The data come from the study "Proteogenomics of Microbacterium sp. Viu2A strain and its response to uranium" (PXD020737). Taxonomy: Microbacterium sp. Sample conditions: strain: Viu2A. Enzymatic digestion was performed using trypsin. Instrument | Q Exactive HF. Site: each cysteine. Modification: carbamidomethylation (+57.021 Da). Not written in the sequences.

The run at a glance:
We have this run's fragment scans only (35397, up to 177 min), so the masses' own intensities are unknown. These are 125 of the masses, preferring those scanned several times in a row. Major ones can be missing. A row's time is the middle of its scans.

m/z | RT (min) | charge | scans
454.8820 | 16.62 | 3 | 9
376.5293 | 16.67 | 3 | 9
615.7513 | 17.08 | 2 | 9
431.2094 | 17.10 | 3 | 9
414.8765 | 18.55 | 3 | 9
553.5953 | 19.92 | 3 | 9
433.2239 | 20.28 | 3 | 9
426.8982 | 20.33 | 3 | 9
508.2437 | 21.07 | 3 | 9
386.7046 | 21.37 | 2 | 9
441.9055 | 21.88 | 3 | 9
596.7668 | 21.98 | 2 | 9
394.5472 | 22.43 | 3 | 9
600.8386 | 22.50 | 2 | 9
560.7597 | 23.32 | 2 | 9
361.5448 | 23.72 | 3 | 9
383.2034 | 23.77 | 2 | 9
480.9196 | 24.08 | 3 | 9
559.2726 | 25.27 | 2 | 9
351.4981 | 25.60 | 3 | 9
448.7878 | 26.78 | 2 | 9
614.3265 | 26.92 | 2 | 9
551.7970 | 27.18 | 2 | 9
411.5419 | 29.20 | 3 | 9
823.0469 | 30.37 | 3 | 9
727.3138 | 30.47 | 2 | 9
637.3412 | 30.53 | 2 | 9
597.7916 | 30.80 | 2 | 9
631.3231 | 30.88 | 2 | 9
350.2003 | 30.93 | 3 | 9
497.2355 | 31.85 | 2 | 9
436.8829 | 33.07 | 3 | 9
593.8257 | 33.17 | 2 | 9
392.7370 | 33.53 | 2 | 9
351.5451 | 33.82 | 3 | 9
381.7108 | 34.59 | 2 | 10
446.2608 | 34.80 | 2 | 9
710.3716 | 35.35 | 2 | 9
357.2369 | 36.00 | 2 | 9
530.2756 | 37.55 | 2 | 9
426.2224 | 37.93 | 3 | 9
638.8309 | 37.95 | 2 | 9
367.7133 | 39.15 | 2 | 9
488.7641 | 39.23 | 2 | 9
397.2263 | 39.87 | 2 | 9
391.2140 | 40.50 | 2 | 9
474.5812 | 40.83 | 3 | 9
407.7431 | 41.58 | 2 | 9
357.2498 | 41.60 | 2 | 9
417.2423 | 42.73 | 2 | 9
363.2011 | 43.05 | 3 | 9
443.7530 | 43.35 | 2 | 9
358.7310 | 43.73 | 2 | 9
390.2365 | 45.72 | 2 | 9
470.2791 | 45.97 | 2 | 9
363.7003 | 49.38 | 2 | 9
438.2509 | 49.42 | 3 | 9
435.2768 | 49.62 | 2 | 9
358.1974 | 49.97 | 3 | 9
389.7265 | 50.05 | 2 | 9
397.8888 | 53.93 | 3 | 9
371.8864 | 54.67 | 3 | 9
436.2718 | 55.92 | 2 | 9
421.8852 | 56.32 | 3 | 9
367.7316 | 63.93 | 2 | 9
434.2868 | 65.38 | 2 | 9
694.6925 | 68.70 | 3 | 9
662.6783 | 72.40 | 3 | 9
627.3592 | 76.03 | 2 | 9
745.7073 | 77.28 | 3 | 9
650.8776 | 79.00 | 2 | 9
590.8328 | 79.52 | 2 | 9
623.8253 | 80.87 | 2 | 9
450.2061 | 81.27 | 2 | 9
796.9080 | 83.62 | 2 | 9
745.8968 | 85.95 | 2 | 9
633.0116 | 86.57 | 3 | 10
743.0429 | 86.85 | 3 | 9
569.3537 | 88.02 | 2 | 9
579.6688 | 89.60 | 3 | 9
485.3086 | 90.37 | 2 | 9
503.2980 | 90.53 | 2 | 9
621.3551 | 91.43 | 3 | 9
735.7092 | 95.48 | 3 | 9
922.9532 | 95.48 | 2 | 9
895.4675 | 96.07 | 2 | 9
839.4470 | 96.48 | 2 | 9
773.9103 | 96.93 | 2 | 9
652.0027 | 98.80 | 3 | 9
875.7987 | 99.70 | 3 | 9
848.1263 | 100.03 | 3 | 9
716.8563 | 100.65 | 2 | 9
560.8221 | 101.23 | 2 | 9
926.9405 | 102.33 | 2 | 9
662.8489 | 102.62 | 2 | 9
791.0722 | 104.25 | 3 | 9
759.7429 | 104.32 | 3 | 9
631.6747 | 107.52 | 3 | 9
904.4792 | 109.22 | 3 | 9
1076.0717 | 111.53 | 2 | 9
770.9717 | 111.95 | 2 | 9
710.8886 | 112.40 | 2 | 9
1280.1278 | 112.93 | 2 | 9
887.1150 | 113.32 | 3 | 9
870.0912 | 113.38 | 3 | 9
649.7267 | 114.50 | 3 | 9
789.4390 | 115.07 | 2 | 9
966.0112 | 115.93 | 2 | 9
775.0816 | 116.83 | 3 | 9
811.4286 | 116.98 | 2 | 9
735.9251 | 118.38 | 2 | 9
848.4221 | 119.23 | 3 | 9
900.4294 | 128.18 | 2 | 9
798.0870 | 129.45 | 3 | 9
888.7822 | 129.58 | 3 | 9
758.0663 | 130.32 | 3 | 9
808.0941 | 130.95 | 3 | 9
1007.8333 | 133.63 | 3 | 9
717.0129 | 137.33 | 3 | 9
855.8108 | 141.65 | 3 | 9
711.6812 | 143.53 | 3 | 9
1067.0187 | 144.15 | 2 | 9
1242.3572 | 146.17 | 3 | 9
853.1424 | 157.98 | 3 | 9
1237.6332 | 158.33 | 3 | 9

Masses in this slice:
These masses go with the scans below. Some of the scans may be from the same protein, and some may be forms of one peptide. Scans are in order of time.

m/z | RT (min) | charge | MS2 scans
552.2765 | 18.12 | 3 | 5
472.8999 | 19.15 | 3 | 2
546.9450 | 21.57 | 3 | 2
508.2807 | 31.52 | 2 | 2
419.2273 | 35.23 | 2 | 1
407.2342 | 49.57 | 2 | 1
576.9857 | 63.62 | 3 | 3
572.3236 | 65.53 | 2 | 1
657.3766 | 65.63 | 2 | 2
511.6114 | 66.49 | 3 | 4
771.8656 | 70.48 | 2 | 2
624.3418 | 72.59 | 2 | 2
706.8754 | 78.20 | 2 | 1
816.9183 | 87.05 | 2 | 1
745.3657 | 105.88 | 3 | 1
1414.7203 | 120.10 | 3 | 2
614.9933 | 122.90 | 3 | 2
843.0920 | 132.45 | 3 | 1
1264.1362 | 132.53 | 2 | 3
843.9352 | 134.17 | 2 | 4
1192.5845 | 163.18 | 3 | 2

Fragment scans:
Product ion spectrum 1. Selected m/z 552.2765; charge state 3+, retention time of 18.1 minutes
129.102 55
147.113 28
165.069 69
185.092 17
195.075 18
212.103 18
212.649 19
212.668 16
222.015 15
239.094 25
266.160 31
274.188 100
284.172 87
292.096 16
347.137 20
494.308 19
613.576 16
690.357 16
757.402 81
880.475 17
Marked peaks:
- y1 +K, 147.113
- y2 +H, 284.172
- y4 +PI, 494.308
- y8, 880.475
- y12(2+), 690.357
- y1-18, 129.102
- y2-18, 266.160
- b2-64, 212.103
Top hit: M(+15.99)QNTQRPSAMPIHK
Posterior probability: 90%

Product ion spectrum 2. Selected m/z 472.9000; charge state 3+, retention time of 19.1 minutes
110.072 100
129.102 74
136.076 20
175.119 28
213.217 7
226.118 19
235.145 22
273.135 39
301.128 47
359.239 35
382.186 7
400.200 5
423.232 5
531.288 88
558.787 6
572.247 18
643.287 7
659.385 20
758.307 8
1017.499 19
Marked peaks:
- y1 +R, 175.119
- y3 +AI, 359.239
- y5 +GD, 531.288
- y6 +K, 659.385
- y8(2+) +AD, 423.232
- y10 +GD, 1017.499
- y11(2+) +V, 558.787
- b2 +HY, 301.128
- b3 +V, 400.200
- b5 +GD, 572.247
- b6 +A, 643.287
- b7 +D, 758.307
- b3-18, 382.186
- a2, 273.135
- H immonium, 110.072
- Y immonium, 136.076
Top hit: HYVGDADKGDAIR
Posterior probability: 99%

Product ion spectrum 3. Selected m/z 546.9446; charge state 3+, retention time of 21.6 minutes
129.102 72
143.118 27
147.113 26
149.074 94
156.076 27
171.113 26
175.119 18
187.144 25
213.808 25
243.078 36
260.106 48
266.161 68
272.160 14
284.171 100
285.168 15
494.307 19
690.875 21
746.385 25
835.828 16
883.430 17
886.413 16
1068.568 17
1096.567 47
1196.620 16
Against scan 1, the neutral mass is about 16.00 Da lighter. Shared peaks include that scan's y1, y2 and y4.
Marked peaks:
- y1 +K, 147.113
- y2 +H, 284.171
- y4 +PI, 494.307
- b2 +MQ, 260.106
- y1-18, 129.102
- y2-18, 266.161
- b2-17, 243.078
Top hit: MQNTQRPSAMPIHK
Posterior probability: 90%

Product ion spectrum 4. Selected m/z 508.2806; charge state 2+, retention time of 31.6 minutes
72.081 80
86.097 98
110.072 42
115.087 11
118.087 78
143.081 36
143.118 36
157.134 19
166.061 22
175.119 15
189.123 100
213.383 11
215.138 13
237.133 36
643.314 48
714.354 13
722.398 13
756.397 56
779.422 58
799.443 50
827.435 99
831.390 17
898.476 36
Marked peaks:
- y1 +V, 118.087
- y2 +A, 189.123
- b5, 643.314
- b6 +L, 756.397
- b7 +A, 827.435
- b8 +A, 898.476
- a7, 799.443
- internal AA-28, 115.087
- internal AA, 143.081
- V immonium, 72.081
- L/I immonium, 86.097
Top hit: TRQQELAAV
Posterior probability: 99%

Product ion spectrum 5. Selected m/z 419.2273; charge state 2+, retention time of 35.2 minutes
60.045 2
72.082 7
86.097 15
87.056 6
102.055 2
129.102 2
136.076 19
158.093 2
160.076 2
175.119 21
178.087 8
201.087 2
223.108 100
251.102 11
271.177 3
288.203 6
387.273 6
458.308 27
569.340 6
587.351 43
Marked peaks:
- y1 +R, 175.119
- y2 +I, 288.203
- y3 +V, 387.273
- y4 +A, 458.308
- y5 +E, 587.351
- b2 +SY, 251.102
- y1-17, 158.093
- y2-17, 271.177
- y5-18, 569.340
- a1, 60.045
- a2, 223.108
- internal EA, 201.087
- V immonium, 72.082
- L/I immonium, 86.097
- E immonium, 102.055
- Y immonium, 136.076
Top hit: SYEAVIR
Posterior probability: 99%

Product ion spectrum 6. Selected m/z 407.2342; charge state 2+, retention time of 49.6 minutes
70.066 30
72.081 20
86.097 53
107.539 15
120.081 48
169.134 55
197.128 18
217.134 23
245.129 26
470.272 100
Marked peaks:
- y4, 470.272
- b2 +FP, 245.129
- a2, 217.134
- internal PV-28, 169.134
- internal PV, 197.128
- P immonium, 70.066
- V immonium, 72.081
- F immonium, 120.081
Top hit: FPVPTPR
Posterior probability: 90%

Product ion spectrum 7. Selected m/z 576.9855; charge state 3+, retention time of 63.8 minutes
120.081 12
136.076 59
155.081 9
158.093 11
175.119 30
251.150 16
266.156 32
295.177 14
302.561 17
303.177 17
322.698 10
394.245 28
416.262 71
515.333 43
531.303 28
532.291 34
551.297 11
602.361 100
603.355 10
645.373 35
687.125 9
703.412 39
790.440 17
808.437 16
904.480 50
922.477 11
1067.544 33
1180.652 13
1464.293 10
Marked peaks:
- y1 +R, 175.119
- y2 +Q, 303.177
- y3 +L, 416.262
- y4 +V, 515.333
- y5 +S, 602.361
- y6 +T, 703.412
- y7 +S, 790.440
- y8 +N, 904.480
- y9 +Y, 1067.544
- y10 +L, 1180.652
- y1-17, 158.093
- b3-18, 295.177
- b4-18, 394.245
- b5-18, 531.303
- b5-17, 532.291
- b5-18(2+), 266.156
- b6-17, 645.373
- b6-18(2+), 322.698
- b7-17, 808.437
- b8-17, 922.477
- internal HL, 251.150
- Y immonium, 136.076
Top hit: QAIVHLYNSTSVLQR
Posterior probability: 99%

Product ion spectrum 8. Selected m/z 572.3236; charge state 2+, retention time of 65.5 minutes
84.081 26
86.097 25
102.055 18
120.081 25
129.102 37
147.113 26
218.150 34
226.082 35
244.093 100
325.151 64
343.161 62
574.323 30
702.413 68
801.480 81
Marked peaks:
- y1 +K, 147.113
- y2 +A, 218.150
- y5 +DLQ, 574.323
- y6 +K, 702.413
- y7 +V, 801.480
- b2 +EN, 244.093
- b3 +V, 343.161
- y1-18, 129.102
- b2-18, 226.082
- b3-18, 325.151
- a1, 102.055
- K-17 immonium, 84.081
- L/I immonium, 86.097
Top hit: ENVVKDLQAK
Posterior probability: 99%

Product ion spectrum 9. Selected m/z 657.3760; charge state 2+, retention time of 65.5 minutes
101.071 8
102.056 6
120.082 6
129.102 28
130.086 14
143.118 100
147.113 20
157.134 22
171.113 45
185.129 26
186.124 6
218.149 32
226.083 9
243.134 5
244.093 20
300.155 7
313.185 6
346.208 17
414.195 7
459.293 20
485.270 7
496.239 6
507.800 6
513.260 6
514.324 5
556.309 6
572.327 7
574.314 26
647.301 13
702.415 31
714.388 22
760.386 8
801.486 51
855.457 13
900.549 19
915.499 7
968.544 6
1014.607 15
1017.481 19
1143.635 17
Against scan 8, the neutral mass is about 170.10 Da heavier. Shared peaks include that scan's y1, y2, y5, y6 and y7. Shifted by that mass: that scan's b2 to 414.195 (b4 here), b3 to 513.260 (b5 here).
Marked peaks:
- y1 +K, 147.113
- y2 +A, 218.149
- y3 +Q, 346.208
- y4 +L, 459.293
- y5 +D, 574.314
- y6 +K, 702.415
- y7 +V, 801.486
- y8 +V, 900.549
- y9 +N, 1014.607
- y9(2+), 507.800
- y10 +E, 1143.635
- y10(2+), 572.327
- b2 +GI, 171.113
- b3 +E, 300.155
- b4 +N, 414.195
- b5 +V, 513.260
- b8 +VKD, 855.457
- b9 +L, 968.544
- y1-18, 129.102
- y1-17, 130.086
- y5-18, 556.309
- b5-17, 496.239
- a2, 143.118
- a5, 485.270
- internal EN-18, 226.083
- internal IE, 243.134
- internal EN, 244.093
- internal NVV, 313.185
- Q immonium, 101.071
- E immonium, 102.056
Top hit: GIENVVKDLQAK
Posterior probability: 99%

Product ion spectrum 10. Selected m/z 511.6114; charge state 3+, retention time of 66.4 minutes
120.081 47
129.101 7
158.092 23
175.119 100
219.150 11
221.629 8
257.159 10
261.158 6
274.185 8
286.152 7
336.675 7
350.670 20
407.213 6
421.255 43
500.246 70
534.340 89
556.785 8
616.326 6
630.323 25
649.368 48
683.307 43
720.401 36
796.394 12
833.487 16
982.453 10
Marked peaks:
- y1 +R, 175.119
- y2 +V, 274.185
- y3 +F, 421.255
- y4 +I, 534.340
- y5 +D, 649.368
- y6 +A, 720.401
- y7 +L, 833.487
- b2 +ER, 286.152
- b3(2+) +R, 221.629
- b5(2+) +EE, 350.670
- b6(2+) +L, 407.213
- b8(2+) +AD, 500.246
- b9(2+) +I, 556.785
- b10(2+) +F, 630.323
- y1-17, 158.092
- y2-17, 257.159
- b5-17, 683.307
- b6-17, 796.394
- b8-17, 982.453
- internal IF, 261.158
- F immonium, 120.081
Top hit: ERREELADIFVR
Posterior probability: 99%

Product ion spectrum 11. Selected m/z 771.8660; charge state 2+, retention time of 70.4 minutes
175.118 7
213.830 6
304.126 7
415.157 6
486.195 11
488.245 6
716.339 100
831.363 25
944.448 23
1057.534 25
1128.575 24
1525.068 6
Marked peaks:
- y1 +R, 175.118
- y4 +SPE, 488.245
- y6 +PM, 716.339
- y7 +D, 831.363
- y8 +I, 944.448
- y9 +L, 1057.534
- y10 +A, 1128.575
- b4, 415.157
- b5 +A, 486.195
Top hit: DGNQALIDPMSPER
Posterior probability: 99%

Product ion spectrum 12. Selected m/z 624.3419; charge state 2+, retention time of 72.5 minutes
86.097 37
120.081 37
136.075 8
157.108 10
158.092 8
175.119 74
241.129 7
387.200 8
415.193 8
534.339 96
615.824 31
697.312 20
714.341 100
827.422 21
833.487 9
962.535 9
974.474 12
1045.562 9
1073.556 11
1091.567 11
Compared with scan 10, the neutral mass is about 285.14 Da lighter. The peaks in common include scan 10's y1, y4 and y7.
Marked peaks:
- y1 +R, 175.119
- y4 +IFV, 534.339
- y7 +LAD, 833.487
- y8 +E, 962.535
- y9 +E, 1091.567
- b3 +REE, 415.193
- b6 +LAD, 714.341
- b7 +I, 827.422
- b9 +FV, 1073.556
- y1-18, 157.108
- y1-17, 158.092
- b6-17, 697.312
- a3, 387.200
- a9, 1045.562
- prec-17(2+), 615.824
- L/I immonium, 86.097
- F immonium, 120.081
Top hit: REELADIFVR
Posterior probability: 99%

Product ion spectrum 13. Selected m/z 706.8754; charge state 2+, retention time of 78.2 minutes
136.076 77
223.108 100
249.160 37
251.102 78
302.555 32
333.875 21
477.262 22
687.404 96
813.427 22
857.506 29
Marked peaks:
- y5, 477.262
- y7 +PL, 687.404
- y9 +AV, 857.506
- b2 +SY, 251.102
- a2, 223.108
- Y immonium, 136.076
Top hit: SYASFAVPLGATTK
Posterior probability: 90%

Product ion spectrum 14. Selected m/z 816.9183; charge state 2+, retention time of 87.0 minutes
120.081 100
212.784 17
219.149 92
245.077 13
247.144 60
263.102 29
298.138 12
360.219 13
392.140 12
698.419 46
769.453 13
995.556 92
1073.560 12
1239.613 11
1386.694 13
Marked peaks:
- y3 +NVK, 360.219
- y6 +PQI, 698.419
- y7 +A, 769.453
- y9 +PE, 995.556
- y11 +DE, 1239.613
- y12 +F, 1386.694
- b2 +FV, 247.144
- a2, 219.149
- internal DE, 245.077
- internal FD, 263.102
- internal PEA, 298.138
- F immonium, 120.081
Top hit: FVFDEPEAPQINVK
Posterior probability: 90%

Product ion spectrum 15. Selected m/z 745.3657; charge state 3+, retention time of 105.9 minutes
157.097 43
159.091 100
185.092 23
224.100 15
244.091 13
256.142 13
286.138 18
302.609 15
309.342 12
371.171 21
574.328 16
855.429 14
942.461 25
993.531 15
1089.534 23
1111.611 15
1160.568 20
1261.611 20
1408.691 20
Marked peaks:
- y5, 574.328
- y8 +GSH, 855.429
- y9 +S, 942.461
- y10 +F, 1089.534
- y11 +A, 1160.568
- y12 +T, 1261.611
- y13 +F, 1408.691
- b2 +SP, 185.092
- b3 +W, 371.171
- a2, 157.097
- internal QD, 244.091
- internal GDL, 286.138
- W immonium, 159.091
Top hit: SPWAGDLVFTAFSGSHQDAIK
Posterior probability: 90%

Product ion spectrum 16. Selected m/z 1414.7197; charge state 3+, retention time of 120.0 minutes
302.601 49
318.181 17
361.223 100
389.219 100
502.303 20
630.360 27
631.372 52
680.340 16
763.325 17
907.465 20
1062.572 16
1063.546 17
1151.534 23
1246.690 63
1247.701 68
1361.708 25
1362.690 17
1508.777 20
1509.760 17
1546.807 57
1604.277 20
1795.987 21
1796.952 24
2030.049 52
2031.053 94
Marked peaks:
- y6, 631.372
- y12, 1246.690
- y13 +D, 1361.708
- y14 +F, 1508.777
- y19, 2030.049
- b4, 389.219
- b5 +L, 502.303
- b6 +Q, 630.360
- b8 +YN, 907.465
- b10 +ED, 1151.534
- y20-18(2+), 1063.546
- a4, 361.223
- internal GFL, 318.181
- y12+i, 1247.701
- y19+i, 2031.053
Top hit: LAGFLQYNEDPIVSSDIVHNPHSSIFDSTLTNVSGNLIK
Posterior probability: 90%

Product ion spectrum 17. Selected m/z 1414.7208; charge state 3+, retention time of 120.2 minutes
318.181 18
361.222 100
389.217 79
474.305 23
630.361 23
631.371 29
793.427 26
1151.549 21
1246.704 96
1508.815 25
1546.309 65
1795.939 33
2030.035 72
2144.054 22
The same precursor as scan 16 and at about the same time. Shared peaks include scan 16's b4, b6, b10, y6, y12 and y19.
Marked peaks:
- y6, 631.371
- y12, 1246.704
- y14 +FD, 1508.815
- y17 +SSI, 1795.939
- y19 +PH, 2030.035
- y29(2+), 1546.309
- b4, 389.217
- b6 +LQ, 630.361
- b7 +Y, 793.427
- b10 +NED, 1151.549
- a4, 361.222
- internal GFL, 318.181
Top hit: LAGFLQYNEDPIVSSDIVHNPHSSIFDSTLTNVSGNLIK
Posterior probability: 60%

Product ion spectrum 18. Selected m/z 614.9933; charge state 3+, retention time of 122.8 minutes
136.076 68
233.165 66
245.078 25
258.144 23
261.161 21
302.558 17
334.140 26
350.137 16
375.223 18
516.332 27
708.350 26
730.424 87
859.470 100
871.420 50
Marked peaks:
- y3 +VEK, 375.223
- y6 +DAF, 708.350
- y7 +Y, 871.420
- b4, 516.332
- b6 +VD, 730.424
- b7 +E, 859.470
- y2-18, 258.144
- internal FI-28, 233.165
- internal DE, 245.078
- internal FI, 261.161
- internal DAF, 334.140
- internal YDA, 350.137
- Y immonium, 136.076
Top hit: RFIVVDELYDAFVEK
Posterior probability: 90%

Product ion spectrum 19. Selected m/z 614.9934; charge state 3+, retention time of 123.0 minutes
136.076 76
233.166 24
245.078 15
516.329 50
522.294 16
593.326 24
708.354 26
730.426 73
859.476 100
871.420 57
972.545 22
The same precursor as scan 18 and at about the same time. The peaks in common include that scan's b4, b6, b7, y6 and y7.
Marked peaks:
- y4, 522.294
- y5 +A, 593.326
- y6 +D, 708.354
- y7 +Y, 871.420
- b4, 516.329
- b6 +VD, 730.426
- b7 +E, 859.476
- b8 +L, 972.545
- internal DE, 245.078
- Y immonium, 136.076
Top hit: RFIVVDELYDAFVEK
Posterior probability: 99%

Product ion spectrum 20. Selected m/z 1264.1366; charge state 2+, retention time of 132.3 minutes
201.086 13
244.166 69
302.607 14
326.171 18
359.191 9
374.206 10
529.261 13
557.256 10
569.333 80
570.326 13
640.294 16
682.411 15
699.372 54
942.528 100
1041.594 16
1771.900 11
Marked peaks:
- y2 +PK, 244.166
- y3 +D, 359.191
- y5 +PI, 569.333
- y6 +L, 682.411
- y8 +PY, 942.528
- y9 +V, 1041.594
- b2 +AE, 201.086
- b6, 557.256
- b7-18, 640.294
- a6, 529.261
- internal PID, 326.171
- internal PYL, 374.206
- internal PYLPID, 699.372
Top hit: AEAEGVTVDDIEWAVPYLPIDPK
Posterior probability: 90%

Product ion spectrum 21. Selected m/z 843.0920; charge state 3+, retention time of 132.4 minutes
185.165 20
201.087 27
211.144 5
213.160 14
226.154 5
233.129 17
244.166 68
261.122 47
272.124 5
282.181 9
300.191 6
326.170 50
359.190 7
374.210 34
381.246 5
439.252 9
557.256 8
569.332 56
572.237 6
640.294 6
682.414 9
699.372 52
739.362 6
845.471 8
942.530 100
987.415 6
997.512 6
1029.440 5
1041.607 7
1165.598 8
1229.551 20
Same neutral mass as scan 20, in a different charge state and at about the same time. Shared peaks include that scan's b2, b6, y2, y3, y5, y6 and y8.
Marked peaks:
- y2 +PK, 244.166
- y3 +D, 359.190
- y5 +PI, 569.332
- y6 +L, 682.414
- y7 +Y, 845.471
- y8 +P, 942.530
- b2 +AE, 201.087
- b3 +A, 272.124
- b6 +EGV, 557.256
- b12, 1229.551
- y2-18, 226.154
- b7-18, 640.294
- b8-18, 739.362
- internal LP, 211.144
- internal PY-28, 233.129
- internal PY, 261.122
- internal VTV-18, 282.181
- internal VTV, 300.191
- internal PID, 326.170
- internal PYL, 374.210
- internal LPID, 439.252
- internal PYLPID, 699.372
Top hit: AEAEGVTVDDIEWAVPYLPIDPK
Posterior probability: 99%

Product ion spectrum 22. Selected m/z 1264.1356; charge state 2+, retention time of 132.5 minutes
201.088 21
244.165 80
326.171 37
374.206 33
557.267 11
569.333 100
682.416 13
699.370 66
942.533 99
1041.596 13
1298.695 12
Same precursor as scan 20 and at about the same time. The peaks in common include that scan's b2, b6, y2, y5, y6, y8 and y9.
Marked peaks:
- y2 +PK, 244.165
- y5 +PID, 569.333
- y6 +L, 682.416
- y8 +PY, 942.533
- y9 +V, 1041.596
- y11 +WA, 1298.695
- b2 +AE, 201.088
- b6, 557.267
- internal PID, 326.171
- internal PYL, 374.206
- internal PYLPID, 699.370
Top hit: AEAEGVTVDDIEWAVPYLPIDPK
Posterior probability: 90%

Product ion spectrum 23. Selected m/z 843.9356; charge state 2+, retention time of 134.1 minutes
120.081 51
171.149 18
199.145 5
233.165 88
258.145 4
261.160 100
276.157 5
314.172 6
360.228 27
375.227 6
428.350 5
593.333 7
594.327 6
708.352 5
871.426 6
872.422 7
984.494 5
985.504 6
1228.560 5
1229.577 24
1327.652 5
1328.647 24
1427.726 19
Against scan 18, this peptide measures about 156.10 Da lighter. The peaks in common include scan 18's y3, y6 and y7. Moved by the same mass: that scan's b4 to 360.228 (b3 here).
Marked peaks:
- y2 +EK, 276.157
- y3 +V, 375.227
- y5 +AF, 593.333
- y6 +D, 708.352
- y7 +Y, 871.426
- y8 +L, 984.494
- y10 +DE, 1228.560
- y11 +V, 1327.652
- b2 +FI, 261.160
- b3 +V, 360.228
- y2-18, 258.145
- a2, 233.165
- internal VV-28, 171.149
- internal VV, 199.145
- internal VVD, 314.172
- F immonium, 120.081
- y8+i, 985.504
Top hit: FIVVDELYDAFVEK
Posterior probability: 99%

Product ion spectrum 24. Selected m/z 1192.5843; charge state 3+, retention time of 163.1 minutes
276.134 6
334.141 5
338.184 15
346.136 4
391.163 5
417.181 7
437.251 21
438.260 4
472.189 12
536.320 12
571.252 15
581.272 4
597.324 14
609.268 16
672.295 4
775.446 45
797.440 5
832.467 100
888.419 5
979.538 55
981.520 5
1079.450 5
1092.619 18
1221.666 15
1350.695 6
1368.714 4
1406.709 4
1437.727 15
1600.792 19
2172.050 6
Marked peaks:
- y2 +YR, 338.184
- y3 +V, 437.251
- y4 +V, 536.320
- y7 +PAA, 775.446
- y8 +G, 832.467
- y9 +F, 979.538
- y10 +L, 1092.619
- y11 +E, 1221.666
- y12 +E, 1350.695
- y13 +S, 1437.727
- y14 +Y, 1600.792
- b4, 391.163
- b6 +FA, 609.268
- b9-18, 888.419
- a6, 581.272
- internal GAF, 276.134
- internal PEMN, 472.189
- internal PEMNV, 571.252
- internal PTVLAD, 597.324
Top hit: DGAFFAPTVLADVTPEMNVYSEELFGPAAVVYR
Posterior probability: 90%

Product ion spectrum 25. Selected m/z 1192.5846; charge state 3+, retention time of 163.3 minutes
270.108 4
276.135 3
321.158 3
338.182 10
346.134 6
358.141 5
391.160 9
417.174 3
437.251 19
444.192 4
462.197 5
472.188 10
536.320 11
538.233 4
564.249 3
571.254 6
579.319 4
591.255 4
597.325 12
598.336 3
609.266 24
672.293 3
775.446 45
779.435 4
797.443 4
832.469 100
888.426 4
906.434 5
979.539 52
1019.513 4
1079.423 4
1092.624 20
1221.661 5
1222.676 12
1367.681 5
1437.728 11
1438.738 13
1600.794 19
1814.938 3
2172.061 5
Same precursor as scan 24 and at about the same time. Shared peaks include scan 24's y4, y7, y8, y9, y10, y11, y13 and y14.
Marked peaks:
- y2 +YR, 338.182
- y3 +V, 437.251
- y4 +V, 536.320
- y7 +PAA, 775.446
- y8 +G, 832.469
- y9 +F, 979.539
- y10 +L, 1092.624
- y11 +E, 1221.661
- y13 +SE, 1437.728
- y14 +Y, 1600.794
- b4, 391.160
- b5 +F, 538.233
- b6 +A, 609.266
- b9 +PTV, 906.434
- b10 +L, 1019.513
- y2-17, 321.158
- b6-18, 591.255
- b9-18, 888.426
- internal GAF, 276.135
- internal PEM, 358.141
- internal PEMN, 472.188
- internal PEMNV, 571.254
- internal PTVLAD, 597.325
- y13+i, 1438.738
Top hit: DGAFFAPTVLADVTPEMNVYSEELFGPAAVVYR
Posterior probability: 90%

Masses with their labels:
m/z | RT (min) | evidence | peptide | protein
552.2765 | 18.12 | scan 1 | M(+15.99)QNTQRPSAMPIHK | leuA
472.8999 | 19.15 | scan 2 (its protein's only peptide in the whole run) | HYVGDADKGDAIR | Efflux RND transporter permease subunit (A0AAD3X0N3) (rests on one peptide)
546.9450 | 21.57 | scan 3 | MQNTQRPSAMPIHK | leuA
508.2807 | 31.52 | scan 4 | TRQQELAAV | leuA
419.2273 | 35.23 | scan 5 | SYEAVIR | leuA
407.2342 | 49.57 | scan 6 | FPVPTPR | gmk
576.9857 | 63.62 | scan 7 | QAIVHLYNSTSVLQR | leuA
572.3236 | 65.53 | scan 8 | ENVVKDLQAK | rpmB
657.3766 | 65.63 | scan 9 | GIENVVKDLQAK | rpmB
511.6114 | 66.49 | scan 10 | ERREELADIFVR | NAD-dependent succinate-semialdehyde dehydrogenase (A0AAD3X368)
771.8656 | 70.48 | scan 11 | DGNQALIDPMSPER | leuA
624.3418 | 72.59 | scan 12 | REELADIFVR | NAD-dependent succinate-semialdehyde dehydrogenase (A0AAD3X368)
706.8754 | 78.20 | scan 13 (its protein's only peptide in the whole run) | SYASFAVPLGATTK | Dicarboxylate/amino acid:cation symporter (A0ACD4B4E3) (rests on one peptide)
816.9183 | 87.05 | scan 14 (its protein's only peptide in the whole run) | FVFDEPEAPQINVK | DUF7882 domain-containing protein (A0A4Y4B747) (rests on one peptide)
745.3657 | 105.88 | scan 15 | SPWAGDLVFTAFSGSHQDAIK | leuA
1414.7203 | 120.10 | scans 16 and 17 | LAGFLQYNEDPIVSSDIVHNPHSSIFDSTLTNVSGNLIK | gap
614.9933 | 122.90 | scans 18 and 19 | RFIVVDELYDAFVEK | NAD-dependent succinate-semialdehyde dehydrogenase (A0AAD3X368)
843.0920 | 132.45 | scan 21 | AEAEGVTVDDIEWAVPYLPIDPK | leuA
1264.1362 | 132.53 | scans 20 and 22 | AEAEGVTVDDIEWAVPYLPIDPK | leuA
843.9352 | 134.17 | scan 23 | FIVVDELYDAFVEK | NAD-dependent succinate-semialdehyde dehydrogenase (A0AAD3X368)
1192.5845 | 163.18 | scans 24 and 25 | DGAFFAPTVLADVTPEMNVYSEELFGPAAVVYR | NAD-dependent succinate-semialdehyde dehydrogenase (A0AAD3X368)

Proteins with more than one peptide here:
- Scans 1, 3, 4, 5, 7, 11, 15, 20, 21 and 22: 7 peptides of 2-isopropylmalate synthase (leuA, A0AAJ5VDW3, Microbacterium maritypicum). These scans cover residues 1-14, 49-62, 131-145, 332-352, 362-384, 389-395 and 576-584 of its 584 residues.
- Scans 8 and 9: 2 peptides of 50S ribosomal protein L28 (rpmB, A0ACD4B566, Microbacterium maritypicum). These scans cover residues 63-74 of its 78 residues.
- Scans 10, 12, 18, 19, 23, 24 and 25: 5 peptides of NAD-dependent succinate-semialdehyde dehydrogenase (F6W70_03230, A0AAD3X368, Microbacterium maritypicum). These scans cover residues 62-73, 270-284 and 337-369 of its 454 residues.